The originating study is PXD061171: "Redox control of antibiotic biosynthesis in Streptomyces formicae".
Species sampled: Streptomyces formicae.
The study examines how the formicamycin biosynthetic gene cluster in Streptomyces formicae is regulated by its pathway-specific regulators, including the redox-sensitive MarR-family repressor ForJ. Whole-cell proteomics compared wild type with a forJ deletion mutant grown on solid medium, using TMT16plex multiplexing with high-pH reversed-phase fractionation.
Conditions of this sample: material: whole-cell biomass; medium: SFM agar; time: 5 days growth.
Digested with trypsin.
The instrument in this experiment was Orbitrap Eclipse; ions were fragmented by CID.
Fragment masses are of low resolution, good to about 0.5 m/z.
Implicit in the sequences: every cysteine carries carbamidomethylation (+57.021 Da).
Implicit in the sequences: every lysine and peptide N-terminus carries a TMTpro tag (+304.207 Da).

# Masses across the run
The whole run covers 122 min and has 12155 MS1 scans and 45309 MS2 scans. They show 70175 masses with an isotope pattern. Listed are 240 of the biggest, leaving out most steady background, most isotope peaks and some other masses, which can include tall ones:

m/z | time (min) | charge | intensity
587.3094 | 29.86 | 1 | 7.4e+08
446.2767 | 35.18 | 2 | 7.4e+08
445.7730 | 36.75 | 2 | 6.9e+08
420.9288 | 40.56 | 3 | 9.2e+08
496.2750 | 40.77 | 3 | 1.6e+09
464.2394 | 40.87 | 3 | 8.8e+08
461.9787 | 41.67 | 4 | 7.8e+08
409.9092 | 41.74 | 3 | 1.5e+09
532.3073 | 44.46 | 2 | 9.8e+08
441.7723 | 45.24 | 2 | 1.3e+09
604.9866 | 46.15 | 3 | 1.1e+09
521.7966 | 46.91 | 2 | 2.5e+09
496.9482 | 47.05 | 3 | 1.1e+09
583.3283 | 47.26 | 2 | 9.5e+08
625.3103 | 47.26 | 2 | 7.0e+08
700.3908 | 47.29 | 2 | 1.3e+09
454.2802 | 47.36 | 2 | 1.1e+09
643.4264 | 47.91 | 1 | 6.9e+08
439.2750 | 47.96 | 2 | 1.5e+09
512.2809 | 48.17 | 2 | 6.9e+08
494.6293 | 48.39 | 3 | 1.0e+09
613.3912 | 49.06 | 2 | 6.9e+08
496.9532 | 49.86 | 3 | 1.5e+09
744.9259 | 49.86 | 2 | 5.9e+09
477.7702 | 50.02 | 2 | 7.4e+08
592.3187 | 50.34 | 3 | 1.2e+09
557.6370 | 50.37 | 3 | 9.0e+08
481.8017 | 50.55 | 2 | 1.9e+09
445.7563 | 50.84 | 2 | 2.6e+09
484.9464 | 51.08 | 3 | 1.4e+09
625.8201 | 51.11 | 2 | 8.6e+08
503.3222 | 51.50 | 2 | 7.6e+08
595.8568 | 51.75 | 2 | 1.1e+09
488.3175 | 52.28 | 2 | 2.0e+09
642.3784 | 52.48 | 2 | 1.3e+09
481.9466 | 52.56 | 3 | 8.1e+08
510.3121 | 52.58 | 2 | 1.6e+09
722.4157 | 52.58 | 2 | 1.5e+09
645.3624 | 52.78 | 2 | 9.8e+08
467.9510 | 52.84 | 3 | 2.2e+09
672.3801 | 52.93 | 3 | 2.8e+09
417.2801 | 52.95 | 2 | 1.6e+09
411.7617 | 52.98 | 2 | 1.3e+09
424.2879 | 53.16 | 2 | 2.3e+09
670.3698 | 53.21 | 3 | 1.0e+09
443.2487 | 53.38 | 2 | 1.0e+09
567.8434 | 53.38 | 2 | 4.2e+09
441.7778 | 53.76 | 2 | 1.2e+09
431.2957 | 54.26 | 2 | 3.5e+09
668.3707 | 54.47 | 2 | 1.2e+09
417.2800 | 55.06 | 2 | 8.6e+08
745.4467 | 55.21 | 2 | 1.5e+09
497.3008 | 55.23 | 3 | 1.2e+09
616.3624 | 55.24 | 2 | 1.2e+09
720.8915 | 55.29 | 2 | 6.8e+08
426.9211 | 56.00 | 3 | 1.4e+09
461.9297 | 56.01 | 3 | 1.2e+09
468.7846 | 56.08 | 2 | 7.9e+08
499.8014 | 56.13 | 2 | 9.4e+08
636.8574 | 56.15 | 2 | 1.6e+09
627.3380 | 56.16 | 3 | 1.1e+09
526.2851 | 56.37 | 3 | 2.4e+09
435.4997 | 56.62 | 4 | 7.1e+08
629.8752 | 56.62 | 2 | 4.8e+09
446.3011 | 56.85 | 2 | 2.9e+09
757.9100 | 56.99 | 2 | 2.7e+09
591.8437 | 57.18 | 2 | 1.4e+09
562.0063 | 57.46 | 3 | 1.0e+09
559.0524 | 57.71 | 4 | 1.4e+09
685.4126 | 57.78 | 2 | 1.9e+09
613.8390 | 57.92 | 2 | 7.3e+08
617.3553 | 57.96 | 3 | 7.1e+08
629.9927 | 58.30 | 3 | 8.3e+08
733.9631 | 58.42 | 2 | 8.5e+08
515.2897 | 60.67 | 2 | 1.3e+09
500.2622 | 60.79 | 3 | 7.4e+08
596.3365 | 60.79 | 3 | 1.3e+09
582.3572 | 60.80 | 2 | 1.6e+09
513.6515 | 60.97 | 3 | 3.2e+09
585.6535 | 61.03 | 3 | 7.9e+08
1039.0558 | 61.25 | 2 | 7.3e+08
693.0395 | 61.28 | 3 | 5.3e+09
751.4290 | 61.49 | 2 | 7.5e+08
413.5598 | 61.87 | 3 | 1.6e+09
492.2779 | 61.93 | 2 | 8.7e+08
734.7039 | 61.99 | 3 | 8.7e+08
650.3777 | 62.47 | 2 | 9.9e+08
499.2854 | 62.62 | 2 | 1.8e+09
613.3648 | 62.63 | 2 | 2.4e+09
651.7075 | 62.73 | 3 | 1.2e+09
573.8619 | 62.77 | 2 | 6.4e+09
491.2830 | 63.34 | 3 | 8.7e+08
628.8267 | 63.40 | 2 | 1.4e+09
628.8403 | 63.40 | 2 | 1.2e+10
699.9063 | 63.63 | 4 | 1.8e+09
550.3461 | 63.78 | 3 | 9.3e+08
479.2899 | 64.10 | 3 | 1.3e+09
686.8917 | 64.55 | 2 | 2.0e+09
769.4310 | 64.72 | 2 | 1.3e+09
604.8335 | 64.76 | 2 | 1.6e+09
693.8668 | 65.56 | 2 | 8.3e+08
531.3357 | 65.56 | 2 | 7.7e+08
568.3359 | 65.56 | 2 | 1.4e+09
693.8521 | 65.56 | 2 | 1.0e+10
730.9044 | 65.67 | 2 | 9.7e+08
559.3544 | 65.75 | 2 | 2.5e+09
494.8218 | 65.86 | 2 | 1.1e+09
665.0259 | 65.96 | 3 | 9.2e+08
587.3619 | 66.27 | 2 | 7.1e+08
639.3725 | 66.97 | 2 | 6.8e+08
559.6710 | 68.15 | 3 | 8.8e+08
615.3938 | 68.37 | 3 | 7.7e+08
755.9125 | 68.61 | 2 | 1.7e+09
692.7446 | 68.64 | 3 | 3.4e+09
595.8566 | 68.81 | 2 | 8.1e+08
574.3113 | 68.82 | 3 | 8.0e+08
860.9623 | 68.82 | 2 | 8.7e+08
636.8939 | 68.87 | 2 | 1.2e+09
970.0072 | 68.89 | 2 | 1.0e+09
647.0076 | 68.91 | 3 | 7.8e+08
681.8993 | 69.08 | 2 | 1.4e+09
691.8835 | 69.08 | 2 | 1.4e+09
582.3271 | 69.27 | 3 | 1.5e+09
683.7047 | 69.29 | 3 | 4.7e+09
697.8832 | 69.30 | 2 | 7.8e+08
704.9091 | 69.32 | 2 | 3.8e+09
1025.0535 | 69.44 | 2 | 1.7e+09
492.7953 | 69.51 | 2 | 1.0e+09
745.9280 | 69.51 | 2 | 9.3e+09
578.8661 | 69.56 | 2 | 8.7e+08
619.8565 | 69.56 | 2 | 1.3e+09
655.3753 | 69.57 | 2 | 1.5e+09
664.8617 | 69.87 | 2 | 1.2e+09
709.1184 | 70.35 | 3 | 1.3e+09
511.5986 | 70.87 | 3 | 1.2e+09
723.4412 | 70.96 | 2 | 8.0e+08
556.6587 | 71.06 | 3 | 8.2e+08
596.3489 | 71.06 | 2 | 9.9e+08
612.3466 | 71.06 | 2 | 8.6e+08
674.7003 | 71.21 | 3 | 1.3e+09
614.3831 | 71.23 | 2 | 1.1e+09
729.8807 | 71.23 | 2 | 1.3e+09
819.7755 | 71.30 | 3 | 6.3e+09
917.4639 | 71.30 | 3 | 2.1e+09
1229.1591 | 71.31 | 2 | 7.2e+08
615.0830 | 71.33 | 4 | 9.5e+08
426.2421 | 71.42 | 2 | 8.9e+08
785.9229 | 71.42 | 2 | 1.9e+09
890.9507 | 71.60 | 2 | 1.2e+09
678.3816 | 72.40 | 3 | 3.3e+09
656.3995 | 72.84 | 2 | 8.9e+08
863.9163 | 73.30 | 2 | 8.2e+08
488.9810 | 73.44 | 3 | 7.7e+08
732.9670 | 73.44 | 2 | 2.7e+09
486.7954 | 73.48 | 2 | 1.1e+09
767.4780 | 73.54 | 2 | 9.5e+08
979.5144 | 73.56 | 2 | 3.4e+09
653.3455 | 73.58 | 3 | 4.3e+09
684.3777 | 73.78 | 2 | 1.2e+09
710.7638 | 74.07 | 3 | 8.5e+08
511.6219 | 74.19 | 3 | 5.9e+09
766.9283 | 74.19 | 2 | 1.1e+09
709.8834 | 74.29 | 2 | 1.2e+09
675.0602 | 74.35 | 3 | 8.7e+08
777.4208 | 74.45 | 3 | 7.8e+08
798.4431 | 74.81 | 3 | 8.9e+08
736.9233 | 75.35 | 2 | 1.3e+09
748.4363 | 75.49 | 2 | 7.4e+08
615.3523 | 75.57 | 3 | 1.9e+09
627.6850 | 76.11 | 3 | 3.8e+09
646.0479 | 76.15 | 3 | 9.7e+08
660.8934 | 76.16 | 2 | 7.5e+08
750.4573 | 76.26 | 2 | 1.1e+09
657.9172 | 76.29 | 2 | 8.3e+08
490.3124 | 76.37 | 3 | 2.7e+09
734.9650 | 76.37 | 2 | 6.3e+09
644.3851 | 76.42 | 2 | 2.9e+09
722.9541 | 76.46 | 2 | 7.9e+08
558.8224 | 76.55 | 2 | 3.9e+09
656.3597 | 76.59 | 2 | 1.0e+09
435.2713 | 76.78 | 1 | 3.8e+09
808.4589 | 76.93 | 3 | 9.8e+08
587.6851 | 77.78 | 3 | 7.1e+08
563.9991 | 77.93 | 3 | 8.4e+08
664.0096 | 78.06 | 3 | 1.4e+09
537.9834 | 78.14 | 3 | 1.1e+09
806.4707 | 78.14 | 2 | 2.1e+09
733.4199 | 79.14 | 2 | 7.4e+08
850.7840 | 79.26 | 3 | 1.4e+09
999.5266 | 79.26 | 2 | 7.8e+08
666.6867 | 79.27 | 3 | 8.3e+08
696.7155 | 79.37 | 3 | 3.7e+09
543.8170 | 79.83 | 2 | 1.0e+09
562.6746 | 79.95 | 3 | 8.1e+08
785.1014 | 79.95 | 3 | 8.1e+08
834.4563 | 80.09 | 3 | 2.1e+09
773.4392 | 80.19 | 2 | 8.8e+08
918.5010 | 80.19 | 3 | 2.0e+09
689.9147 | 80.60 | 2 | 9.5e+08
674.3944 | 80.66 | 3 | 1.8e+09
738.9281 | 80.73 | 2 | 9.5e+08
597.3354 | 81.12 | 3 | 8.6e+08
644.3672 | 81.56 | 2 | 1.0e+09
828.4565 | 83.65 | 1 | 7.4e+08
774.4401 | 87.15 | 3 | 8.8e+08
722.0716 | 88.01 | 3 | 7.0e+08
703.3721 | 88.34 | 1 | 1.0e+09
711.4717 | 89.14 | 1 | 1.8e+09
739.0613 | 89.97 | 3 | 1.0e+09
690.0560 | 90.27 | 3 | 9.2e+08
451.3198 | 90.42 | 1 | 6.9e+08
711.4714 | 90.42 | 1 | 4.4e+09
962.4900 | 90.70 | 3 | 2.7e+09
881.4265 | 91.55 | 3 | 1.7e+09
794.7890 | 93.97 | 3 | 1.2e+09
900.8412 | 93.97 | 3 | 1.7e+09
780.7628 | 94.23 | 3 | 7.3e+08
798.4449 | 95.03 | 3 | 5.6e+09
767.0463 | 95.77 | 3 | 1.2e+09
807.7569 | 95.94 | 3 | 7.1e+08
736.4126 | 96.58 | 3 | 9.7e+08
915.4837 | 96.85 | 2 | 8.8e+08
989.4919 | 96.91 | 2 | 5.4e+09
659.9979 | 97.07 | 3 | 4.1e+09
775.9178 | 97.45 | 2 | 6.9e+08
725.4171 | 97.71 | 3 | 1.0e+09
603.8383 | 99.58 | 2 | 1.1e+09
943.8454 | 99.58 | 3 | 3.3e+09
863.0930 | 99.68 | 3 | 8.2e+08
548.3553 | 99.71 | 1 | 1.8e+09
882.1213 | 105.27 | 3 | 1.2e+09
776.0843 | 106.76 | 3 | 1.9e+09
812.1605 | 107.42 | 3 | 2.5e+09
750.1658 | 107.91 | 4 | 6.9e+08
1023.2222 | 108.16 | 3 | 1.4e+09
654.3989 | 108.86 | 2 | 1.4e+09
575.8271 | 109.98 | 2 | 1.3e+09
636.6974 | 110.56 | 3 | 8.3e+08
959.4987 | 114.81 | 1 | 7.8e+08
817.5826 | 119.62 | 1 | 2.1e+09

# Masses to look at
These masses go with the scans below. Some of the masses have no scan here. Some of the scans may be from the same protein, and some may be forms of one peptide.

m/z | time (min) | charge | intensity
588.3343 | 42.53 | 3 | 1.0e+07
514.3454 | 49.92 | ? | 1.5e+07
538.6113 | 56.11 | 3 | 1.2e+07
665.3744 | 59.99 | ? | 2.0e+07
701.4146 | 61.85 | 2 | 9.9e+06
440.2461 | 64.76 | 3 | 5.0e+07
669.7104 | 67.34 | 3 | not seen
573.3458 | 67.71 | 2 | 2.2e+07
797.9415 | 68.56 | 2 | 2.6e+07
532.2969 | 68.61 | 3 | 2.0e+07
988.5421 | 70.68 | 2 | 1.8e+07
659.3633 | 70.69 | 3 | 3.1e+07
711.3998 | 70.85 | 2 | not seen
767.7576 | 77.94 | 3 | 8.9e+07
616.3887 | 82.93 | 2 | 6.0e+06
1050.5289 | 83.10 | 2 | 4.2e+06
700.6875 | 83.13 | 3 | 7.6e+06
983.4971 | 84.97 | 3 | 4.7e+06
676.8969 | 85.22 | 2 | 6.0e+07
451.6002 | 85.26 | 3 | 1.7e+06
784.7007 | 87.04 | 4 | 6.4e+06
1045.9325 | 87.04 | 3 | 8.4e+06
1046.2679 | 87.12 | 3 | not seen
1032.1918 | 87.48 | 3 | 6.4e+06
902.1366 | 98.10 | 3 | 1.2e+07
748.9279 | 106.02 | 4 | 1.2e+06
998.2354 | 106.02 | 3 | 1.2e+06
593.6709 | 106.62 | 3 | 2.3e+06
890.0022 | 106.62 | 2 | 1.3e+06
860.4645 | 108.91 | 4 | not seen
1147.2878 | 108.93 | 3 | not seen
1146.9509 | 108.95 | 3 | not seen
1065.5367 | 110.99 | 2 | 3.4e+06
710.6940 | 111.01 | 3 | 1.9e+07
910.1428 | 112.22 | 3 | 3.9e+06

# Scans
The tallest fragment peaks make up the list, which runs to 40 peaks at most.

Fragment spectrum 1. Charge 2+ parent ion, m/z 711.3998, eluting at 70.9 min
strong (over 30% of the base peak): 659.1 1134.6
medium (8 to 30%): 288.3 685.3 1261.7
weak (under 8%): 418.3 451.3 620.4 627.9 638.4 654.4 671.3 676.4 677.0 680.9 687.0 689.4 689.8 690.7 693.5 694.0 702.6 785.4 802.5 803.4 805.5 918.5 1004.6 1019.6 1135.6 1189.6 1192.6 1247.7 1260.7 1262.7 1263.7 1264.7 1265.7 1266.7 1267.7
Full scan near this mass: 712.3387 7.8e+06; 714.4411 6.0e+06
Fragment annotation: 288.3 (y_2+), 802.5 (y_7+), 1004.6 (y_9+), 418.3 (b_1+), 620.4 (b_3+), 805.5 (b_5+), 918.5 (b_6+), 1019.6 (b_7+), 1134.6 (b_8+), 1247.7 (b_9+), 702.6 (precursor-H2O++), 803.4 (y_7+ iso1), 1135.6 (b_8+ iso1)
Top hit: LSDNALTDLR
P(correct): 99%
From: Methionine ABC transporter ATP-binding protein (KY5_0644, A0A291Q248)

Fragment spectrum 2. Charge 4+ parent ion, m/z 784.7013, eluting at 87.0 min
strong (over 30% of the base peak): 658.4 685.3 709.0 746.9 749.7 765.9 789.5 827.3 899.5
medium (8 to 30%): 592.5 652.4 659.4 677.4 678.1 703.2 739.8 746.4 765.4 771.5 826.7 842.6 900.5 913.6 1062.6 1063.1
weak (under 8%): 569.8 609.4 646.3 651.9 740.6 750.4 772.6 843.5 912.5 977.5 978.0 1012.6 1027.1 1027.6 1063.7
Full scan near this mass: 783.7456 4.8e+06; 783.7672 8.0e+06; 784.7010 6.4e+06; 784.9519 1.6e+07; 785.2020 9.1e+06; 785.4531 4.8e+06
Fragment annotation: 658.4 (y_6+), 771.5 (y_7+), 842.6 (y_8+), 899.5 (y_9+), 1012.6 (y_10+), 677.4 (b_11++), 1062.6 (b_19++), 659.4 (y_6+ iso1), 772.6 (y_7+ iso1), 843.5 (y_8+ iso1), 900.5 (y_9+ iso1)
Top hit: ASARPVVVVAVNGGNEEVALGALPTALTR
P(correct): 90%
From: Uncharacterized protein (KY5_5945, A0A291QHP0)

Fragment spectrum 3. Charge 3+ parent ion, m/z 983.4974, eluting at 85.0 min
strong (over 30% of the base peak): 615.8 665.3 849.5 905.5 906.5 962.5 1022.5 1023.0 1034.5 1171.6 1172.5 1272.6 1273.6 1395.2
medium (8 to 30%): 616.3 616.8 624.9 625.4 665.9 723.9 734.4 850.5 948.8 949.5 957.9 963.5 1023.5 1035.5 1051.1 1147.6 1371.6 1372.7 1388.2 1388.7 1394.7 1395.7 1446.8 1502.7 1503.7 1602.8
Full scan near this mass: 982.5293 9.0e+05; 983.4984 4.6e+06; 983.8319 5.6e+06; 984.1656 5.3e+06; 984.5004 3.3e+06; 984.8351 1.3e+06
Fragment annotation: 905.5 (y_9+), 1034.5 (y_10+), 1171.6 (y_11+), 1272.6 (y_12+), 1371.6 (y_13+), 1502.7 (y_14+), 734.4 (b_4+), 849.5 (b_5+), 962.5 (b_6+), 1147.6 (b_8+), 624.9 (b_9++), 1446.8 (b_11+), 723.9 (b_11++), 957.9 (b_15++), 1023.0 (b_16++), 1388.2 (b_24++), 949.5 (b_15-NH3++ or b_15-H2O++), 850.5 (b_5+ iso1), 906.5 (y_9+ iso1), 963.5 (b_6+ iso1), 1035.5 (y_10+ iso1), 1172.5 (y_11+ iso1), 1273.6 (y_12+ iso1), 1503.7 (y_14+ iso1)
Top hit: QSVDDLGQTVVMVTHEPSAAAFADR
P(correct): 99%
From: Methionine ABC transporter ATP-binding protein (KY5_0644, A0A291Q248)

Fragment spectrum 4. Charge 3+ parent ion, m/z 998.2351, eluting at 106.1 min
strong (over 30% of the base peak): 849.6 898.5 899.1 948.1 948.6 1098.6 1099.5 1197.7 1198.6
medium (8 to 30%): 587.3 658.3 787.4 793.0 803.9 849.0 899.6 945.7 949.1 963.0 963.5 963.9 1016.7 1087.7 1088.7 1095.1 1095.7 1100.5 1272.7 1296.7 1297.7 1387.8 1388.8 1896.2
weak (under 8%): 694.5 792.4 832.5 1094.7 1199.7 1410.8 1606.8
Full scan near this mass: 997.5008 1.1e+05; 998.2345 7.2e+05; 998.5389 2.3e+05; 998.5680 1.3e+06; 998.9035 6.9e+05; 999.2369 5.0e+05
Fragment annotation: 587.3 (y_5+), 658.3 (y_6+), 787.4 (y_7+), 1098.6 (y_10+), 1197.7 (y_11+), 1296.7 (y_12+), 803.9 (y_15++), 832.5 (b_5+), 945.7 (b_6+), 1016.7 (b_7+), 1087.7 (b_8+), 1272.7 (b_10+), 1387.8 (b_11+), 694.5 (b_11++), 792.4 (b_13++), 849.0 (b_14++), 898.5 (b_15++), 948.6 (b_16++), 1094.7 (b_19-H2O++), 1088.7 (b_8+ iso1), 1099.5 (y_10+ iso1), 1198.6 (y_11+ iso1), 1388.8 (b_11+ iso1)
Top hit: LTTLVLAAGQDPVLVVPTLEAPDAER
P(correct): 90%
From: Putative dipeptidase (KY5_6303, A0A291QHY0)

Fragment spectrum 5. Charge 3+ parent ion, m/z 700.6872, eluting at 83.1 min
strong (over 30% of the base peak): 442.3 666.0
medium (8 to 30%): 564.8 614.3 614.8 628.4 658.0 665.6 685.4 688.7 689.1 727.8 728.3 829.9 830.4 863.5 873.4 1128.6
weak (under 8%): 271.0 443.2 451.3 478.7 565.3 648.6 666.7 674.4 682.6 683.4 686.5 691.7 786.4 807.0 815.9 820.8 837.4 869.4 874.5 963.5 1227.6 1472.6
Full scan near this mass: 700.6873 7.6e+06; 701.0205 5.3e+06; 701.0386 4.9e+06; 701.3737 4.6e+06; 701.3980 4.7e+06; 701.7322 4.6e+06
Fragment annotation: 442.3 (y_4+), 628.4 (y_5+), 685.4 (y_6+), 786.4 (y_7+), 873.4 (y_8+), 683.4 (b_4+), 869.4 (b_5+), 1128.6 (b_8+), 564.8 (b_8++), 1227.6 (b_9+), 614.3 (b_9++), 658.0 (b_10++), 1472.6 (b_12+), 829.9 (b_13++), 963.5 (b_16++), 727.8 (b_12-H2O++), 820.8 (b_13-H2O++), 443.2 (y_4+ iso1), 686.5 (y_6+ iso1), 874.5 (y_8+ iso1)
Top hit: YGGTWSGDVSTGWPGLR
P(correct): 99%
From: Alpha-glucosidase (KY5_1123, A0A291Q332)

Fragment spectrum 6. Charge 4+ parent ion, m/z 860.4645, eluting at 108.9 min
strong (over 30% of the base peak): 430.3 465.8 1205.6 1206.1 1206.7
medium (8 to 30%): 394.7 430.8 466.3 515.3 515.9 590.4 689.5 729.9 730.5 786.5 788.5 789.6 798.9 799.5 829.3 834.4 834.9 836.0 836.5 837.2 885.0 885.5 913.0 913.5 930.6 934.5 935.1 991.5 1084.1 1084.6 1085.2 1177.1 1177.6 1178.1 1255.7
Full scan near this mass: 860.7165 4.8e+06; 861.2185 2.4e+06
Fragment annotation: 798.9 (y_14++), 834.9 (y_15++), 885.0 (y_16++), 934.5 (y_17++), 991.5 (y_18++), 1084.1 (y_20++), 1177.1 (y_22++), 1205.6 (y_23++), 590.4 (b_3+), 689.5 (b_4+), 788.5 (b_5+), 930.6 (b_7+), 465.8 (b_7++), 913.0 (b_17-H2O++)
Top hit: GLDVVAAVGDADALVTAVEEQRPDAVVADIR
P(correct): 90%
From: Putative two-component system response regulator (KY5_6055c, A0A291QI02)

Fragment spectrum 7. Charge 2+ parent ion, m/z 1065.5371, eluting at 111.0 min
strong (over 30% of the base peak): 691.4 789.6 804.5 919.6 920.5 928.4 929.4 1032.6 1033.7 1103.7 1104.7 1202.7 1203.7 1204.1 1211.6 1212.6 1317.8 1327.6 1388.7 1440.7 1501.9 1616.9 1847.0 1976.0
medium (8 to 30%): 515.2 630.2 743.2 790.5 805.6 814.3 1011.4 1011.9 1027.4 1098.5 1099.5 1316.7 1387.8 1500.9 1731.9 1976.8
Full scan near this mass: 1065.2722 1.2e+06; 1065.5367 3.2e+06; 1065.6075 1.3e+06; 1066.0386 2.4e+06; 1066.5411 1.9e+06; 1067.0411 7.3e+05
Fragment annotation: 515.2 (y_4+), 630.2 (y_5+), 743.2 (y_6+), 814.3 (y_7+), 928.4 (y_8+), 1027.4 (y_9+), 1098.5 (y_10+), 1211.6 (y_11+), 691.4 (b_3+), 804.5 (b_4+), 919.6 (b_5+), 1032.6 (b_6+), 1103.7 (b_7+), 1202.7 (b_8+), 1316.7 (b_9+), 1387.8 (b_10+), 1500.9 (b_11+), 805.6 (b_4+ iso1), 1104.7 (b_7+ iso1)
Top hit: SWLLDLAVNALDDDEH
P(correct): 99%
From: 6-phosphogluconate dehydrogenase, decarboxylating (KY5_4064, A0A291QBT1)

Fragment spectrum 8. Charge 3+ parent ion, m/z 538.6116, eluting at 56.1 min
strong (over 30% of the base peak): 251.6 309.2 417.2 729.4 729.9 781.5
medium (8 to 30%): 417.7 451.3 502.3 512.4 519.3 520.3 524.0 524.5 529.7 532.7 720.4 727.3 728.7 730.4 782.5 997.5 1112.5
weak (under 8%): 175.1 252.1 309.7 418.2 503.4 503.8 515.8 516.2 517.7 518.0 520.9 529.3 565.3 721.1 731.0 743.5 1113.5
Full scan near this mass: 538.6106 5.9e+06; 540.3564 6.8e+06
Fragment annotation: 175.1 (y_1+), 502.3 (y_4+), 251.6 (y_4++), 309.2 (y_5++), 417.2 (y_7++), 519.3 (b_2+), 781.5 (b_4+), 997.5 (b_6+), 1112.5 (b_7+), 720.4 (b_10++), 532.7 (precursor-H2O+++), 782.5 (b_4+ iso1), 1113.5 (b_7+ iso1)
Top hit: LTFDTDDNGRR
P(correct): 99%
From: DUF4440 domain-containing protein (KY5_6333, A0A291QI08)

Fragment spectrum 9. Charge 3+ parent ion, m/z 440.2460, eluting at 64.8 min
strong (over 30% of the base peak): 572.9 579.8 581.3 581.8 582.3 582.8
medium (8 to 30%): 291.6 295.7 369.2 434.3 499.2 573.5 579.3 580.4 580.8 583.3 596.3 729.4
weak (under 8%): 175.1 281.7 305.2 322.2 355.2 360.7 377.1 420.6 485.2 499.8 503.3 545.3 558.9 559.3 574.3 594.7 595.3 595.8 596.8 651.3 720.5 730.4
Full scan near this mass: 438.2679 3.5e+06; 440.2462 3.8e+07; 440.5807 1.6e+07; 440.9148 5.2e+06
Fragment annotation: 175.1 (y_1+), 322.2 (y_2+), 485.2 (y_3+), 582.3 (y_4+), 291.6 (y_4++), 729.4 (y_5+), 295.7 (b_2++), 369.2 (b_3++), 499.2 (b_5++), 572.9 (b_6++), 305.2 (y_2-NH3+), 720.5 (b_3-NH3+), 730.4 (y_5+ iso1)
Top hit: ERFPYFR
P(correct): 99%
From: Putative succinoglycan biosynthesis protein (KY5_1598, A0A291Q544)

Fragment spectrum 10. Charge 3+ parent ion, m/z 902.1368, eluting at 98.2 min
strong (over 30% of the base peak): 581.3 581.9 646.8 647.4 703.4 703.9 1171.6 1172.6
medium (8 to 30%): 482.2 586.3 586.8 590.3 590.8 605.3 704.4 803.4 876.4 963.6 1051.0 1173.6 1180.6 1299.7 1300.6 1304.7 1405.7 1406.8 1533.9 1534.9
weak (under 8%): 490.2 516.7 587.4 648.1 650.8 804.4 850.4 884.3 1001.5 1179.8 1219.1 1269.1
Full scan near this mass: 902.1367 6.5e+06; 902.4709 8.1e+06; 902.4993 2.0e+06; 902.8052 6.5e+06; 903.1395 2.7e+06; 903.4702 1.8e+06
Fragment annotation: 490.2 (y_5+), 605.3 (y_6+), 704.4 (y_7+), 803.4 (y_8+), 1171.6 (y_12+), 586.3 (y_12++), 1299.7 (y_13+), 850.4 (b_5+), 963.6 (b_6+), 1179.8 (b_8+), 590.3 (b_8++), 646.8 (b_9++), 1405.7 (b_10+), 1533.9 (b_11+), 1051.0 (b_17++), 703.4 (b_4-H2O+ or b_10++), 804.4 (y_8+ iso1), 1172.6 (y_12+ iso1), 1300.6 (y_13+ iso1), 1534.9 (b_11+ iso1)
Top hit: STIDELSELLQPGDVVVDGGNSR
P(correct): 90%
From: 6-phosphogluconate dehydrogenase, decarboxylating (KY5_4064, A0A291QBT1)

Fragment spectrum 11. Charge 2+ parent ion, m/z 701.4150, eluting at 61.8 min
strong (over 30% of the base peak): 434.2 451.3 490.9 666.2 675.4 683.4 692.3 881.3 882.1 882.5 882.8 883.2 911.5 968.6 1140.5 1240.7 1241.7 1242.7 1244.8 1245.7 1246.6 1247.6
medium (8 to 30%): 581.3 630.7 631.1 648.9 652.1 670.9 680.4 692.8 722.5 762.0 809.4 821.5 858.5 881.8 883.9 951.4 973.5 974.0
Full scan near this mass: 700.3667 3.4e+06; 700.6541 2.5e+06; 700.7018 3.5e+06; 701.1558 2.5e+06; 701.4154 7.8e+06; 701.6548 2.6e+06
Fragment annotation: 451.3 (y_1+), 722.5 (y_4+), 821.5 (y_5+), 968.6 (y_6+), 434.2 (b_1+), 581.3 (b_2+), 680.4 (b_3+), 809.4 (b_4+), 951.4 (b_6+), 692.3 (precursor-H2O++)
Top hit: EFVEAAK
P(correct): 99%
From: Oligopeptide transport system permease protein OppC (KY5_5223c, A0A291QEV3)

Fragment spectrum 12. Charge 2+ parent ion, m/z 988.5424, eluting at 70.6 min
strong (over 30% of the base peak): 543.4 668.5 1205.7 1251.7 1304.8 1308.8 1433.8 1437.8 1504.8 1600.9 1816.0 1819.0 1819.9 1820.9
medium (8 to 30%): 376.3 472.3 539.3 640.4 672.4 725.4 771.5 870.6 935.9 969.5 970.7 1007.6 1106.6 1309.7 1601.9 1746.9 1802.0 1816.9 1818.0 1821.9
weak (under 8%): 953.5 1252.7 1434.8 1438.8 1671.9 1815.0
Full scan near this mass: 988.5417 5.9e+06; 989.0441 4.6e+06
Fragment annotation: 472.3 (y_4+), 543.4 (y_5+), 672.4 (y_6+), 771.5 (y_7+), 870.6 (y_8+), 969.5 (y_9+), 1251.7 (y_12+), 1308.8 (y_13+), 1437.8 (y_14+), 1600.9 (y_15+), 376.3 (b_1+), 539.3 (b_2+), 668.5 (b_3+), 725.4 (b_4+), 1007.6 (b_7+), 1106.6 (b_8+), 1205.7 (b_9+), 1304.8 (b_10+), 1433.8 (b_11+), 1504.8 (b_12+), 1601.9 (b_13+), 1802.0 (b_15+), 640.4 (a_3+), 1252.7 (y_12+ iso1), 1309.7 (y_13+ iso1), 1434.8 (b_11+ iso1), 1438.8 (y_14+ iso1)
Top hit: AYEGPGQVVVEAPLSR
P(correct): 99%
From: Alpha-glucosidase (KY5_1123, A0A291Q332)

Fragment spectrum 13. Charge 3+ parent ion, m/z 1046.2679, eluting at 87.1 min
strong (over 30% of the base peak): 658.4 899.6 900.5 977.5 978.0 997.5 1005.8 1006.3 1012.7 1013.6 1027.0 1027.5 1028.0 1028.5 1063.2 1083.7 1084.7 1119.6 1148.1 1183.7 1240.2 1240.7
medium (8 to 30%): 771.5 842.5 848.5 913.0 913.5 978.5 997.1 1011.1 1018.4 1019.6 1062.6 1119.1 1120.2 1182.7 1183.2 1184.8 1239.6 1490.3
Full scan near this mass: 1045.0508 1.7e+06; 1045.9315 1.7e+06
Relative to scan 2, this peptide measures about 1.01 Da heavier. The peaks in common include scan 2's y_6+, y_7+, y_8+, y_9+ and y_10+.
Fragment annotation: 658.4 (y_6+), 771.5 (y_7+), 842.5 (y_8+), 899.6 (y_9+), 1012.7 (y_10+), 1083.7 (y_11+), 1182.7 (y_12+), 977.5 (y_20++), 1027.0 (y_21++), 913.5 (b_16++), 1063.2 (b_19++), 1119.6 (b_20++), 1148.1 (b_21++), 1240.2 (b_23++), 1183.7 (b_22++ or b_9+), 900.5 (y_9+ iso1)
Top hit: ASARPVVVVAVN[+0.9840]GGNEEVALGALPTALTR
P(correct): 70%
Next best: ASARPVVVVAVNGGN[+0.9840]EEVALGALPTALTR - 15%; another sequence or form - 15%
From: Uncharacterized protein (KY5_5945, A0A291QHP0)

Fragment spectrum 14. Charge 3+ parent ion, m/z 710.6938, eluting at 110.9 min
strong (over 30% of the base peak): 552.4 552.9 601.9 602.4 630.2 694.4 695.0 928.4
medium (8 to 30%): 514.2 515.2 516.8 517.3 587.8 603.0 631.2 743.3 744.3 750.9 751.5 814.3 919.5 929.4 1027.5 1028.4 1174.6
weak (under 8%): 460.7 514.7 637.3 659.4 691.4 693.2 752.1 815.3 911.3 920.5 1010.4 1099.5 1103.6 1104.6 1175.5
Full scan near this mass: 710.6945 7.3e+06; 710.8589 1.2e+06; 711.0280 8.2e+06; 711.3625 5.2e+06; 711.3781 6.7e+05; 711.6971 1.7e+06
The same neutral mass as scan 7, in a different charge state and at about the same time. Recurring here: that scan's b_5+, b_7+, y_4+, y_5+, y_6+, y_7+, y_8+ and y_9+.
Fragment annotation: 515.2 (y_4+), 630.2 (y_5+), 743.3 (y_6+), 814.3 (y_7+), 928.4 (y_8+), 1027.5 (y_9+), 514.2 (y_9++), 691.4 (b_3+), 919.5 (b_5+), 516.8 (b_6++), 1103.6 (b_7+), 552.4 (b_7++), 601.9 (b_8++), 659.4 (b_9++), 694.4 (b_10++), 750.9 (b_11++), 911.3 (y_8-NH3+), 1010.4 (y_9-NH3+), 631.2 (y_5+ iso1), 744.3 (y_6+ iso1), 815.3 (y_7+ iso1), 920.5 (b_5+ iso1), 929.4 (y_8+ iso1), 1028.4 (y_9+ iso1)
Top hit: SWLLDLAVNALDDDEH
P(correct): 99%
From: 6-phosphogluconate dehydrogenase, decarboxylating (KY5_4064, A0A291QBT1)

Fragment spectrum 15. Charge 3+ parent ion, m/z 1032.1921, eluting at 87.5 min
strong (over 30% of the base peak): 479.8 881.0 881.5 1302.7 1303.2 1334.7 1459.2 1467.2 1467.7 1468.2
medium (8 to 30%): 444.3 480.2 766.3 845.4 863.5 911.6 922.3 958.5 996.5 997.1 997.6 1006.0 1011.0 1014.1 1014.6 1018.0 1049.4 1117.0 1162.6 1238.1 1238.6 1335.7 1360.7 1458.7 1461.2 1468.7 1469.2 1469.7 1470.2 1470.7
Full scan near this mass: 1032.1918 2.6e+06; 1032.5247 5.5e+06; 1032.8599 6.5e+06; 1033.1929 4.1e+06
Fragment annotation: 444.3 (y_3+), 958.5 (y_8+), 479.8 (y_8++), 766.3 (y_14++), 881.0 (y_16++), 1238.6 (y_23++), 1302.7 (y_24++), 863.5 (b_6+), 1049.4 (b_7+), 1162.6 (b_8+), 1334.7 (b_10+), 911.6 (b_15++), 1461.2 (b_25++), 1014.6 (y_19-H2O++), 845.4 (b_6-H2O+), 1117.0 (y_20++ or b_19-H2O++), 1335.7 (b_10+ iso1)
Top hit: ADEGSVWIGDTEVTGLSDNALTDLRR
P(correct): 90%
From: Methionine ABC transporter ATP-binding protein (KY5_0644, A0A291Q248)

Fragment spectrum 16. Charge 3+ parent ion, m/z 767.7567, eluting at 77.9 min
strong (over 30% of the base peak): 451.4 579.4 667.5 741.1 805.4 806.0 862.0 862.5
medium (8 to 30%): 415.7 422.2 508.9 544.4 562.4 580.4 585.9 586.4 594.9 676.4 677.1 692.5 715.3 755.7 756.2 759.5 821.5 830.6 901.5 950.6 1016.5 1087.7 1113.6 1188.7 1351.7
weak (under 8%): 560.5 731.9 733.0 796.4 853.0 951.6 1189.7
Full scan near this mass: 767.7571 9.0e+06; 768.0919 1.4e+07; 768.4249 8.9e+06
Fragment annotation: 451.4 (y_1+), 579.4 (y_2+), 692.5 (y_3+), 821.5 (y_4+), 950.6 (y_5+), 1113.6 (y_6+), 560.5 (b_3+), 759.5 (b_6+), 830.6 (b_7+), 415.7 (b_7++), 901.5 (b_8+), 1016.5 (b_9+), 508.9 (b_9++), 1087.7 (b_10+), 544.4 (b_10++), 1188.7 (b_11+), 594.9 (b_11++), 1351.7 (b_12+), 676.4 (b_12++), 741.1 (b_13++), 805.4 (b_14++), 862.0 (b_15++), 562.4 (y_2-NH3+), 585.9 (b_11-H2O++), 667.5 (b_12-H2O++), 731.9 (b_13-H2O++), 796.4 (b_14-H2O++), 853.0 (b_15-H2O++), 580.4 (y_2+ iso1), 951.6 (y_5+ iso1), 1189.7 (b_11+ iso1)
Top hit: LAAAGAAADATYEEIQK
P(correct): 99%
From: Putative dipeptidase (KY5_6303, A0A291QHY0)

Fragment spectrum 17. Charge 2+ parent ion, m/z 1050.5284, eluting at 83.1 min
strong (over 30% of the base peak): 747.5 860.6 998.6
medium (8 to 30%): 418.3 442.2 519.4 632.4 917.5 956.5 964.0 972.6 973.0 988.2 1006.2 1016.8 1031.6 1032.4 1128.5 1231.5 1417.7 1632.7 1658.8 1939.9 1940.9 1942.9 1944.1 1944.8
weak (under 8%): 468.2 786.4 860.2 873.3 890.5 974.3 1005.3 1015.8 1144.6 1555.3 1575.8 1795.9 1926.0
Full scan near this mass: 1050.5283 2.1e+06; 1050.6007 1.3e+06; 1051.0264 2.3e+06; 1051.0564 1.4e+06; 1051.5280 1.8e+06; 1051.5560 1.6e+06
The same neutral mass as scan 5, in a different charge state and at about the same time. Recurring here: scan 5's b_8+, y_4+, y_7+ and y_8+.
Fragment annotation: 442.2 (y_4+), 786.4 (y_7+), 873.3 (y_8+), 972.6 (y_9+), 1144.6 (y_11+), 1231.5 (y_12+), 1417.7 (y_13+), 1575.8 (y_15+), 1632.7 (y_16+), 468.2 (b_1+), 956.5 (b_6+), 1128.5 (b_8+), 1658.8 (b_13+), 1926.0 (b_16+), 1795.9 (b_15-NH3+)
Top hit: YGGTWSGDVSTGWPGLR
P(correct): 99%
From: Alpha-glucosidase (KY5_1123, A0A291Q332)

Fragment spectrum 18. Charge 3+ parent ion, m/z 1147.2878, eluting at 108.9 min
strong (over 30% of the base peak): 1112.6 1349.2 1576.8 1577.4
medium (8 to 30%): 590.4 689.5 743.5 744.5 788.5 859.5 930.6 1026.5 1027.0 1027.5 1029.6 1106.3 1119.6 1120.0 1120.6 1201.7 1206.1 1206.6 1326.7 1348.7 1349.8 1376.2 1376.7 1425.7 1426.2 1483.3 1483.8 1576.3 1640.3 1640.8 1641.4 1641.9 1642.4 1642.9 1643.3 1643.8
Against scan 6, this peptide measures about 1.01 Da heavier. Recurring here: that scan's b_3+, b_4+, b_5+ and b_7+.
Fragment annotation: 743.5 (y_7+), 1120.0 (y_21++), 1206.1 (y_23++), 1326.7 (y_26++), 1483.3 (y_29++), 590.4 (b_3+), 689.5 (b_4+), 788.5 (b_5+), 859.5 (b_6+), 930.6 (b_7+), 1029.6 (b_8+), 1201.7 (b_10+), 1349.2 (b_24++), 1576.8 (b_29++), 744.5 (y_7+ iso1)
Top hit: GLDVVAAVGDADALVTAVEEQ[+0.9840]RPDAVVADIR
P(correct): 80%
Next best: GLDVVAAVGDADALVTAVEEQRPDAVVADIR as its M+1 isotope - 10%
The 1 Da shift has two readings: isotope or deamidation.
From: Putative two-component system response regulator (KY5_6055c, A0A291QI02)

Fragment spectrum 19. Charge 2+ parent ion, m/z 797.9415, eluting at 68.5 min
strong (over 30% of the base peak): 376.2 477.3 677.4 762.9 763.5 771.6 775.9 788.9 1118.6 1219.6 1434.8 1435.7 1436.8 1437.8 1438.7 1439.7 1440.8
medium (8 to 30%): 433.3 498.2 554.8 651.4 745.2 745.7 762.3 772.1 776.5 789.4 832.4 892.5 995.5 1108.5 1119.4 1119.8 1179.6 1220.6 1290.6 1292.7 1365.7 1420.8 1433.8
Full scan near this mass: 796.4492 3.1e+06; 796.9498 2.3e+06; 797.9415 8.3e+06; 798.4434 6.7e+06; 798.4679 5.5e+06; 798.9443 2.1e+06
Fragment annotation: 763.5 (y_6+), 892.5 (y_7+), 1118.6 (y_9+), 1219.6 (y_10+), 376.2 (b_1+), 477.3 (b_2+), 832.4 (b_5+), 995.5 (b_6+), 1108.5 (b_7+), 1179.6 (b_8+), 1292.7 (b_9+), 1420.8 (b_10+), 788.9 (precursor-H2O++), 1119.4 (y_9+ iso1), 1220.6 (y_10+ iso1)
Top hit: ATPEEYLAIQR
P(correct): 99%
From: Cytochrome bc1 complex cytochrome b subunit (KY5_6982, A0A291QJK3)

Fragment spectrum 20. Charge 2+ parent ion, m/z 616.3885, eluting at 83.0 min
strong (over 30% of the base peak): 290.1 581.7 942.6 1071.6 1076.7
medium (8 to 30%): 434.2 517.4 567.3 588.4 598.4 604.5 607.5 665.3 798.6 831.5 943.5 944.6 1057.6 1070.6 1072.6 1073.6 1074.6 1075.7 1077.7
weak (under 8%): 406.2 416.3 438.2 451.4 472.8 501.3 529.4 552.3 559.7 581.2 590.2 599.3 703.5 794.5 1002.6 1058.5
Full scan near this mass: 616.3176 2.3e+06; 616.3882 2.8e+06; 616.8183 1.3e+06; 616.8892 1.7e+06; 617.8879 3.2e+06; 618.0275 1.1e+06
Fragment annotation: 529.4 (y_4+), 798.6 (y_7+), 434.2 (b_1+), 604.5 (b_3+), 703.5 (b_4+), 831.5 (b_5+), 944.6 (b_6+), 1057.6 (b_7+), 406.2 (a_1+), 607.5 (precursor-H2O++), 1058.5 (b_7+ iso1)
Top hit: EGLVQLLR
P(correct): 90%
From: Putative two-component system response regulator (KY5_6055c, A0A291QI02)

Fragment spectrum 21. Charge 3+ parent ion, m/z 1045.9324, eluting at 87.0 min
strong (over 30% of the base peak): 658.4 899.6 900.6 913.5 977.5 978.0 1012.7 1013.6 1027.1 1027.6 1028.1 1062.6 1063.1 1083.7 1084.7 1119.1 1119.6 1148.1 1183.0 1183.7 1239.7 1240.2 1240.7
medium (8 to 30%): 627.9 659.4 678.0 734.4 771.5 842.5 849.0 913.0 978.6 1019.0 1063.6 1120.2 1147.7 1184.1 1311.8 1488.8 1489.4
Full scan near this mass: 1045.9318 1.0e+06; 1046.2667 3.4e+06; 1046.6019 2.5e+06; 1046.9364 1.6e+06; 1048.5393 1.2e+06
The same neutral mass as scan 2, at another charge and at about the same time. Recurring here: that scan's y_6+, y_7+, y_8+, y_9+ and y_10+.
Fragment annotation: 658.4 (y_6+), 771.5 (y_7+), 842.5 (y_8+), 899.6 (y_9+), 1012.7 (y_10+), 1083.7 (y_11+), 1311.8 (y_13+), 627.9 (b_10++), 734.4 (b_12++), 913.0 (b_16++), 978.0 (b_17++), 1027.6 (b_18++), 1063.1 (b_19++), 1119.6 (b_20++), 1148.1 (b_21++), 1240.2 (b_23++), 659.4 (y_6+ iso1), 900.6 (y_9+ iso1), 1013.6 (y_10+ iso1)
Top hit: ASARPVVVVAVNGGNEEVALGALPTALTR
P(correct): 90%
From: Uncharacterized protein (KY5_5945, A0A291QHP0)

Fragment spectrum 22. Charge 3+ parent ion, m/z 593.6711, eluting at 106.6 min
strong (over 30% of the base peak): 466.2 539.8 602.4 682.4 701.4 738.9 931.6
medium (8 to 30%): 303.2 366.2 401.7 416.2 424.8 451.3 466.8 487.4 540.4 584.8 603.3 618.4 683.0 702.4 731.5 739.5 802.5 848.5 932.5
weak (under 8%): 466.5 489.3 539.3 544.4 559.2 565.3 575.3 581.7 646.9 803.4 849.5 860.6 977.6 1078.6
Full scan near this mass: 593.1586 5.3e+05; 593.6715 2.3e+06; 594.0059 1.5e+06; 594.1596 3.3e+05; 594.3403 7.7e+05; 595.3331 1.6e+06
Fragment annotation: 303.2 (y_2+), 416.2 (y_3+), 487.4 (y_4+), 602.4 (y_5+), 701.4 (y_6+), 848.5 (y_7+), 424.8 (y_7++), 977.6 (y_8+), 489.3 (y_8++), 618.4 (b_3+), 731.5 (b_4+), 366.2 (b_4++), 802.5 (b_5+), 931.6 (b_6+), 466.2 (b_6++), 1078.6 (b_7+), 539.8 (b_7++), 646.9 (b_9++), 682.4 (b_10++), 738.9 (b_11++), 603.3 (y_5+ iso1), 702.4 (y_6+ iso1), 803.4 (b_5+ iso1), 849.5 (y_7+ iso1), 932.5 (b_6+ iso1)
Top hit: VVDIAEFVDALQR
P(correct): 99%
From: Putative two-component system response regulator (KY5_6055c, A0A291QI02)

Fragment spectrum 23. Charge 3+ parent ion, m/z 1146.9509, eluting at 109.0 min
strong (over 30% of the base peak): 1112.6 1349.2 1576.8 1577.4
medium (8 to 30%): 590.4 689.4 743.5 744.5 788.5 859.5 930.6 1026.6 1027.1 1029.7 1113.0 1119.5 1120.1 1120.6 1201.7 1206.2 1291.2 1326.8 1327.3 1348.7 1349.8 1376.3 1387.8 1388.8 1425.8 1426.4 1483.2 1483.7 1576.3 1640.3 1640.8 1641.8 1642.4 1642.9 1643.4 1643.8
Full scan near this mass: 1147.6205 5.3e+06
The same neutral mass as scan 6, at another charge and at about the same time. The peaks in common include that scan's b_3+, b_4+, b_5+ and b_7+.
Fragment annotation: 743.5 (y_7+), 1026.6 (y_19++), 1120.1 (y_21++), 590.4 (b_3+), 689.4 (b_4+), 788.5 (b_5+), 859.5 (b_6+), 930.6 (b_7+), 1029.7 (b_8+), 1201.7 (b_10+), 1387.8 (b_12+), 1349.2 (b_24++), 1483.7 (b_27++), 1576.8 (b_29++), 744.5 (y_7+ iso1), 1388.8 (b_12+ iso1)
Top hit: GLDVVAAVGDADALVTAVEEQRPDAVVADIR
P(correct): 90%
From: Putative two-component system response regulator (KY5_6055c, A0A291QI02)

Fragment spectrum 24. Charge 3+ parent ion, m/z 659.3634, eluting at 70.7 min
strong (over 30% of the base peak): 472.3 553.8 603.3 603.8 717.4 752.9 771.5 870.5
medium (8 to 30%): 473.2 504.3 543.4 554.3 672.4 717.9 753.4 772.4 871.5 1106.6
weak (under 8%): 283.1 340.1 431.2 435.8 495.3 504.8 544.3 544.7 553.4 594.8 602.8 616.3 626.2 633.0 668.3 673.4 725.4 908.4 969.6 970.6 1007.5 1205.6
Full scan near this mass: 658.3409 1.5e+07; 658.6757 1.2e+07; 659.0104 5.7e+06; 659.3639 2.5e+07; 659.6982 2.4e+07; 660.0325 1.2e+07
The same neutral mass as scan 12, in a different charge state and at about the same time. Recurring here: scan 12's b_8+, b_9+, y_4+, y_5+, y_6+, y_7+, y_8+ and y_9+.
Fragment annotation: 472.3 (y_4+), 543.4 (y_5+), 672.4 (y_6+), 771.5 (y_7+), 870.5 (y_8+), 435.8 (y_8++), 969.6 (y_9+), 668.3 (b_3+), 725.4 (b_4+), 1007.5 (b_7+), 504.3 (b_7++), 1106.6 (b_8+), 553.8 (b_8++), 1205.6 (b_9+), 603.3 (b_9++), 717.4 (b_11++), 752.9 (b_12++), 473.2 (y_4+ iso1), 544.3 (y_5+ iso1), 673.4 (y_6+ iso1), 772.4 (y_7+ iso1), 871.5 (y_8+ iso1), 970.6 (y_9+ iso1)
Top hit: AYEGPGQVVVEAPLSR
P(correct): 99%
From: Alpha-glucosidase (KY5_1123, A0A291Q332)

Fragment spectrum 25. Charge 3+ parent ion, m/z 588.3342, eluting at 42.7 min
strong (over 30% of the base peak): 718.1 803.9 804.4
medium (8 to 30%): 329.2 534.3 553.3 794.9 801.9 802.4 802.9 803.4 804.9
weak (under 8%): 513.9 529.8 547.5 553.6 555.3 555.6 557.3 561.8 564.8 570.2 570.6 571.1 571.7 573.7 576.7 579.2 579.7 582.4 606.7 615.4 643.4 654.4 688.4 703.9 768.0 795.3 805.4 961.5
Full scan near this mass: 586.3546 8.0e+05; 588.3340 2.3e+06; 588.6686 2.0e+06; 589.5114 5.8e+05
Fragment annotation: 329.2 (y_3+), 557.3 (y_5+), 654.4 (y_6+), 615.4 (y_12++), 534.3 (b_3+), 688.4 (b_5+), 555.6 (b_9++), 718.1 (b_12++), 794.9 (b_14++)
Top hit: TGAPGPPARPVEPGR
P(correct): 90%
From: Cytochrome bc1 complex cytochrome b subunit (KY5_6982, A0A291QJK3)

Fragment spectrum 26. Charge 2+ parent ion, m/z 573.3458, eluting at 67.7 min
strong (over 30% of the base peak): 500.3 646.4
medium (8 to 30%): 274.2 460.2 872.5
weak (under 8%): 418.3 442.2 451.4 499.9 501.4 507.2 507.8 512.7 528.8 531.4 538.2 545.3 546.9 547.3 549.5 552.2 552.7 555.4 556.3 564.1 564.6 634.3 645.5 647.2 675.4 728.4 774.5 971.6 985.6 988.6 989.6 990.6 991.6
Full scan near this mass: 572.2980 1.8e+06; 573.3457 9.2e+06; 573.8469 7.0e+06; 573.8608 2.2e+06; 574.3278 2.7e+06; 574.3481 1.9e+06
Fragment annotation: 274.2 (y_2+), 500.3 (y_4+), 418.3 (b_1+), 646.4 (b_3+), 872.5 (b_5+), 971.6 (b_6+), 501.4 (y_4+ iso1)
Top hit: LLDPEVR
P(correct): 95%
From: DUF4440 domain-containing protein (KY5_6333, A0A291QI08)

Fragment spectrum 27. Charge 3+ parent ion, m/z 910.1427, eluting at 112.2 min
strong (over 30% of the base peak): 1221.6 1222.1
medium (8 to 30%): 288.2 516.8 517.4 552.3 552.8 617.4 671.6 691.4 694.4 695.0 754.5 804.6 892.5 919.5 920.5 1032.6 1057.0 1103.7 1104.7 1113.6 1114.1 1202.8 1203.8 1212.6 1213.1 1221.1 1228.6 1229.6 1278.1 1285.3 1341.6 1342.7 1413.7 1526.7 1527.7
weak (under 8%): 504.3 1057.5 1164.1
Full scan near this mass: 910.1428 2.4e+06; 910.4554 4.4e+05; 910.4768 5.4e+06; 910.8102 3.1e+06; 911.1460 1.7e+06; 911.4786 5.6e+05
Against scan 7, the neutral mass is about 598.35 Da heavier. Shared peaks include that scan's b_3+, b_5+, b_6+, b_7+ and b_8+. Shifted by that mass: that scan's y_4+ to 1113.6 (y_9+ here), y_5+ to 1228.6 (y_10+ here), y_6+ to 1341.6 (y_11+ here), y_8+ to 1526.7 (y_13+ here).
Fragment annotation: 288.2 (y_2+), 504.3 (y_4+), 617.4 (y_5+), 754.5 (y_6+), 1113.6 (y_9+), 1228.6 (y_10+), 1341.6 (y_11+), 671.6 (y_11++), 1526.7 (y_13+), 691.4 (b_3+), 919.5 (b_5+), 1032.6 (b_6+), 516.8 (b_6++), 1103.7 (b_7+), 552.3 (b_7++), 1202.8 (b_8+), 694.4 (b_10++), 1057.0 (b_16++), 1221.6 (b_19++), 1278.1 (b_20++), 804.6 (b_4+ or y_14-H2O++), 1212.6 (b_19-NH3++ or b_19-H2O++), 920.5 (b_5+ iso1), 1104.7 (b_7+ iso1), 1203.8 (b_8+ iso1), 1229.6 (y_10+ iso1), 1342.7 (y_11+ iso1), 1527.7 (y_13+ iso1)
Top hit: SWLLDLAVNALDDDEHLTDLR
P(correct): 99%
From: 6-phosphogluconate dehydrogenase, decarboxylating (KY5_4064, A0A291QBT1)

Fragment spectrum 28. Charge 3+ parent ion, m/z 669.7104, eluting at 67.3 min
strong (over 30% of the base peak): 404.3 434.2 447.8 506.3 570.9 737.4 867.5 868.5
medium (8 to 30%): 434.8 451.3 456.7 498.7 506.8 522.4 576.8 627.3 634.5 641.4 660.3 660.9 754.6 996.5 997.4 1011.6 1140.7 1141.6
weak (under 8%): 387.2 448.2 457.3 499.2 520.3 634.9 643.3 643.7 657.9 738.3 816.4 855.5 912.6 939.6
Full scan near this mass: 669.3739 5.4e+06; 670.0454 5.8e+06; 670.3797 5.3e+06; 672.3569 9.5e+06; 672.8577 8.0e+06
Fragment annotation: 641.4 (y_7+), 434.2 (y_9++), 996.5 (y_10+), 498.7 (y_10++), 576.8 (y_12++), 627.3 (y_13++), 404.3 (b_1+), 855.5 (b_6+), 912.6 (b_7+), 1011.6 (b_8+), 506.3 (b_8++), 1140.7 (b_9+), 570.9 (b_9++), 867.5 (y_9+ or b_16++), 997.4 (y_10+ iso1), 1141.6 (b_9+ iso1)
Top hit: VPGPVTGVEPEPGGGVVR
P(correct): 90%
From: Alpha-glucosidase (KY5_1123, A0A291Q332)

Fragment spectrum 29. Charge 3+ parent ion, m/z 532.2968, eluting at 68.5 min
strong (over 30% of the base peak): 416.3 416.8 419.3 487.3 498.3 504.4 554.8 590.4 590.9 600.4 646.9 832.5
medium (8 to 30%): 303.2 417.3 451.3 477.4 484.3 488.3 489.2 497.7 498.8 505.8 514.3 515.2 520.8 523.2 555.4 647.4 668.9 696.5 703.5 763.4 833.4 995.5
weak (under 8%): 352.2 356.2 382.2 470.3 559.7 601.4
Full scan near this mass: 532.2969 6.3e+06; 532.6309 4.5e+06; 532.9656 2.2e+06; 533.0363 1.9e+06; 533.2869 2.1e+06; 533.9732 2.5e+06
The same neutral mass as scan 19, in a different charge state and at about the same time. The peaks in common include that scan's b_2+, b_5+, b_6+ and y_6+.
Fragment annotation: 303.2 (y_2+), 416.3 (y_3+), 487.3 (y_4+), 600.4 (y_5+), 763.4 (y_6+), 382.2 (y_6++), 559.7 (y_9++), 477.4 (b_2+), 703.5 (b_4+), 352.2 (b_4++), 832.5 (b_5+), 416.8 (b_5++), 995.5 (b_6+), 498.3 (b_6++), 554.8 (b_7++), 590.4 (b_8++), 646.9 (b_9++), 470.3 (y_4-NH3+), 488.3 (y_4+ iso1), 833.4 (b_5+ iso1)
Top hit: ATPEEYLAIQR
P(correct): 99%
From: Cytochrome bc1 complex cytochrome b subunit (KY5_6982, A0A291QJK3)

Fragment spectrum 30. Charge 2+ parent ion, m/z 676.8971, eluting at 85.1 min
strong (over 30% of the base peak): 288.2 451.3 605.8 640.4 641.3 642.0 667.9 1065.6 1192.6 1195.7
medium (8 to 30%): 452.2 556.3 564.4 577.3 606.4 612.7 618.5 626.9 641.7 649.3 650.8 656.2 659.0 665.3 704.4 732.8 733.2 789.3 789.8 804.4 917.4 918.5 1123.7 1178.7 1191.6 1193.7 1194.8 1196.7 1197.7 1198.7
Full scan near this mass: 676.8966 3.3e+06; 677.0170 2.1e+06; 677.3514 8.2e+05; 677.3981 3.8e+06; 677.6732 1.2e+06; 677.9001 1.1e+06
Fragment annotation: 288.2 (y_2+), 704.4 (y_6+), 649.3 (b_4+), 918.5 (b_7+), 1065.6 (b_8+), 1178.7 (b_9+), 667.9 (precursor-H2O++)
Top hit: SGAEVLGFLR
P(correct): 98%
From: a variant or close relative of Methionine ABC transporter ATP-binding protein (KY5_0644, A0A291Q248)

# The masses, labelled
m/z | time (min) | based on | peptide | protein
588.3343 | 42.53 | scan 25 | TGAPGPPARPVEPGR | Cytochrome bc1 complex cytochrome b subunit (A0A291QJK3)
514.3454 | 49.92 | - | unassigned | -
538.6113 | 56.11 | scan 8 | LTFDTDDNGRR | DUF4440 domain-containing protein (A0A291QI08)
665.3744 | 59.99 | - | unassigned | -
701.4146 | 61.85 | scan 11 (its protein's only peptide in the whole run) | EFVEAAK | Oligopeptide transport system permease protein OppC (A0A291QEV3) (rests on one peptide)
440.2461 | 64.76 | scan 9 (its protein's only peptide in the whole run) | ERFPYFR | Putative succinoglycan biosynthesis protein (A0A291Q544) (rests on one peptide)
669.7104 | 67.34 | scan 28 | VPGPVTGVEPEPGGGVVR | Alpha-glucosidase (A0A291Q332)
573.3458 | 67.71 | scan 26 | LLDPEVR | DUF4440 domain-containing protein (A0A291QI08)
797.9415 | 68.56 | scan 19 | ATPEEYLAIQR | Cytochrome bc1 complex cytochrome b subunit (A0A291QJK3)
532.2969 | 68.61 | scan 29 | ATPEEYLAIQR | Cytochrome bc1 complex cytochrome b subunit (A0A291QJK3)
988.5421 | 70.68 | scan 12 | AYEGPGQVVVEAPLSR | Alpha-glucosidase (A0A291Q332)
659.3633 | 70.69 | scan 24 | AYEGPGQVVVEAPLSR | Alpha-glucosidase (A0A291Q332)
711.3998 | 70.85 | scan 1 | LSDNALTDLR | Methionine ABC transporter ATP-binding protein (A0A291Q248)
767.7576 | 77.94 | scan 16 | LAAAGAAADATYEEIQK | Putative dipeptidase (A0A291QHY0)
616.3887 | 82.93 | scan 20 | EGLVQLLR | Putative two-component system response regulator (A0A291QI02)
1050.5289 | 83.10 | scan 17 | YGGTWSGDVSTGWPGLR | Alpha-glucosidase (A0A291Q332)
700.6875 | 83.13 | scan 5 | YGGTWSGDVSTGWPGLR | Alpha-glucosidase (A0A291Q332)
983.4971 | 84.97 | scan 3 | QSVDDLGQTVVMVTHEPSAAAFADR | Methionine ABC transporter ATP-binding protein (A0A291Q248)
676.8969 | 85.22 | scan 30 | SGAEVLGFLR | a variant or close relative of Methionine ABC transporter ATP-binding protein (A0A291Q248)
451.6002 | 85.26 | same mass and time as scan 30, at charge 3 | SGAEVLGFLR | a variant or close relative of Methionine ABC transporter ATP-binding protein (A0A291Q248)
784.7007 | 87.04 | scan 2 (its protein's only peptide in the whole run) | ASARPVVVVAVNGGNEEVALGALPTALTR | Uncharacterized protein (A0A291QHP0) (rests on one peptide)
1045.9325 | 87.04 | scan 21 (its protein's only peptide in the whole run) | ASARPVVVVAVNGGNEEVALGALPTALTR | Uncharacterized protein (A0A291QHP0) (rests on one peptide)
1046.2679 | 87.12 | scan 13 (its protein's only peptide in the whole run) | ASARPVVVVAVN[+0.9840]GGNEEVALGALPTALTR (uncertain) | Uncharacterized protein (A0A291QHP0) (rests on one peptide)
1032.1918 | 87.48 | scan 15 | ADEGSVWIGDTEVTGLSDNALTDLRR | Methionine ABC transporter ATP-binding protein (A0A291Q248)
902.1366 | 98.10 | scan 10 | STIDELSELLQPGDVVVDGGNSR | 6-phosphogluconate dehydrogenase, decarboxylating (A0A291QBT1)
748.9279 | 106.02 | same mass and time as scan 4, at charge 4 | LTTLVLAAGQDPVLVVPTLEAPDAER | Putative dipeptidase (A0A291QHY0)
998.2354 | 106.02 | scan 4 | LTTLVLAAGQDPVLVVPTLEAPDAER | Putative dipeptidase (A0A291QHY0)
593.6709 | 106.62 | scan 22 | VVDIAEFVDALQR | Putative two-component system response regulator (A0A291QI02)
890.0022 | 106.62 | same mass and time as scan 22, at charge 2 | VVDIAEFVDALQR | Putative two-component system response regulator (A0A291QI02)
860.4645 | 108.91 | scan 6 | GLDVVAAVGDADALVTAVEEQRPDAVVADIR | Putative two-component system response regulator (A0A291QI02)
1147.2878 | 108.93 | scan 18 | GLDVVAAVGDADALVTAVEEQ[+0.9840]RPDAVVADIR (uncertain) | Putative two-component system response regulator (A0A291QI02)
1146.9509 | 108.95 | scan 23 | GLDVVAAVGDADALVTAVEEQRPDAVVADIR | Putative two-component system response regulator (A0A291QI02)
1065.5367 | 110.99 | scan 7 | SWLLDLAVNALDDDEH | 6-phosphogluconate dehydrogenase, decarboxylating (A0A291QBT1)
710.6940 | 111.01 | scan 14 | SWLLDLAVNALDDDEH | 6-phosphogluconate dehydrogenase, decarboxylating (A0A291QBT1)
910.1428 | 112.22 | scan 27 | SWLLDLAVNALDDDEHLTDLR | 6-phosphogluconate dehydrogenase, decarboxylating (A0A291QBT1)

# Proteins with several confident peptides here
- Scans 1, 3, 15 and 30: 4 peptides of Methionine ABC transporter ATP-binding protein (KY5_0644, A0A291Q248) or of its close relatives.
- Scans 4 and 16: 2 peptides of Putative dipeptidase (KY5_6303, A0A291QHY0). These scans cover residues 63-88 and 165-181 of its 382 residues.
- Scans 5, 12, 17, 24 and 28: 3 peptides of Alpha-glucosidase (KY5_1123, A0A291Q332). These scans cover residues 49-66, 514-530 and 685-700 of its 786 residues.
- Scans 6, 18, 20, 22 and 23: 3 peptides of Putative two-component system response regulator (KY5_6055c, A0A291QI02). These scans cover residues 20-27, 30-60 and 116-128 of its 222 residues.
- Scans 7, 10, 14 and 27: 3 peptides of 6-phosphogluconate dehydrogenase, decarboxylating (KY5_4064, A0A291QBT1). These scans cover residues 66-88 and 209-229 of its 291 residues.
- Scans 8 and 26: 2 peptides of DUF4440 domain-containing protein (KY5_6333, A0A291QI08). These scans cover residues 18-24 and 85-95 of its 123 residues.
- Scans 19, 25 and 29: 2 peptides of Cytochrome bc1 complex cytochrome b subunit (KY5_6982, A0A291QJK3). These scans cover residues 8-22 and 535-545 of its 551 residues.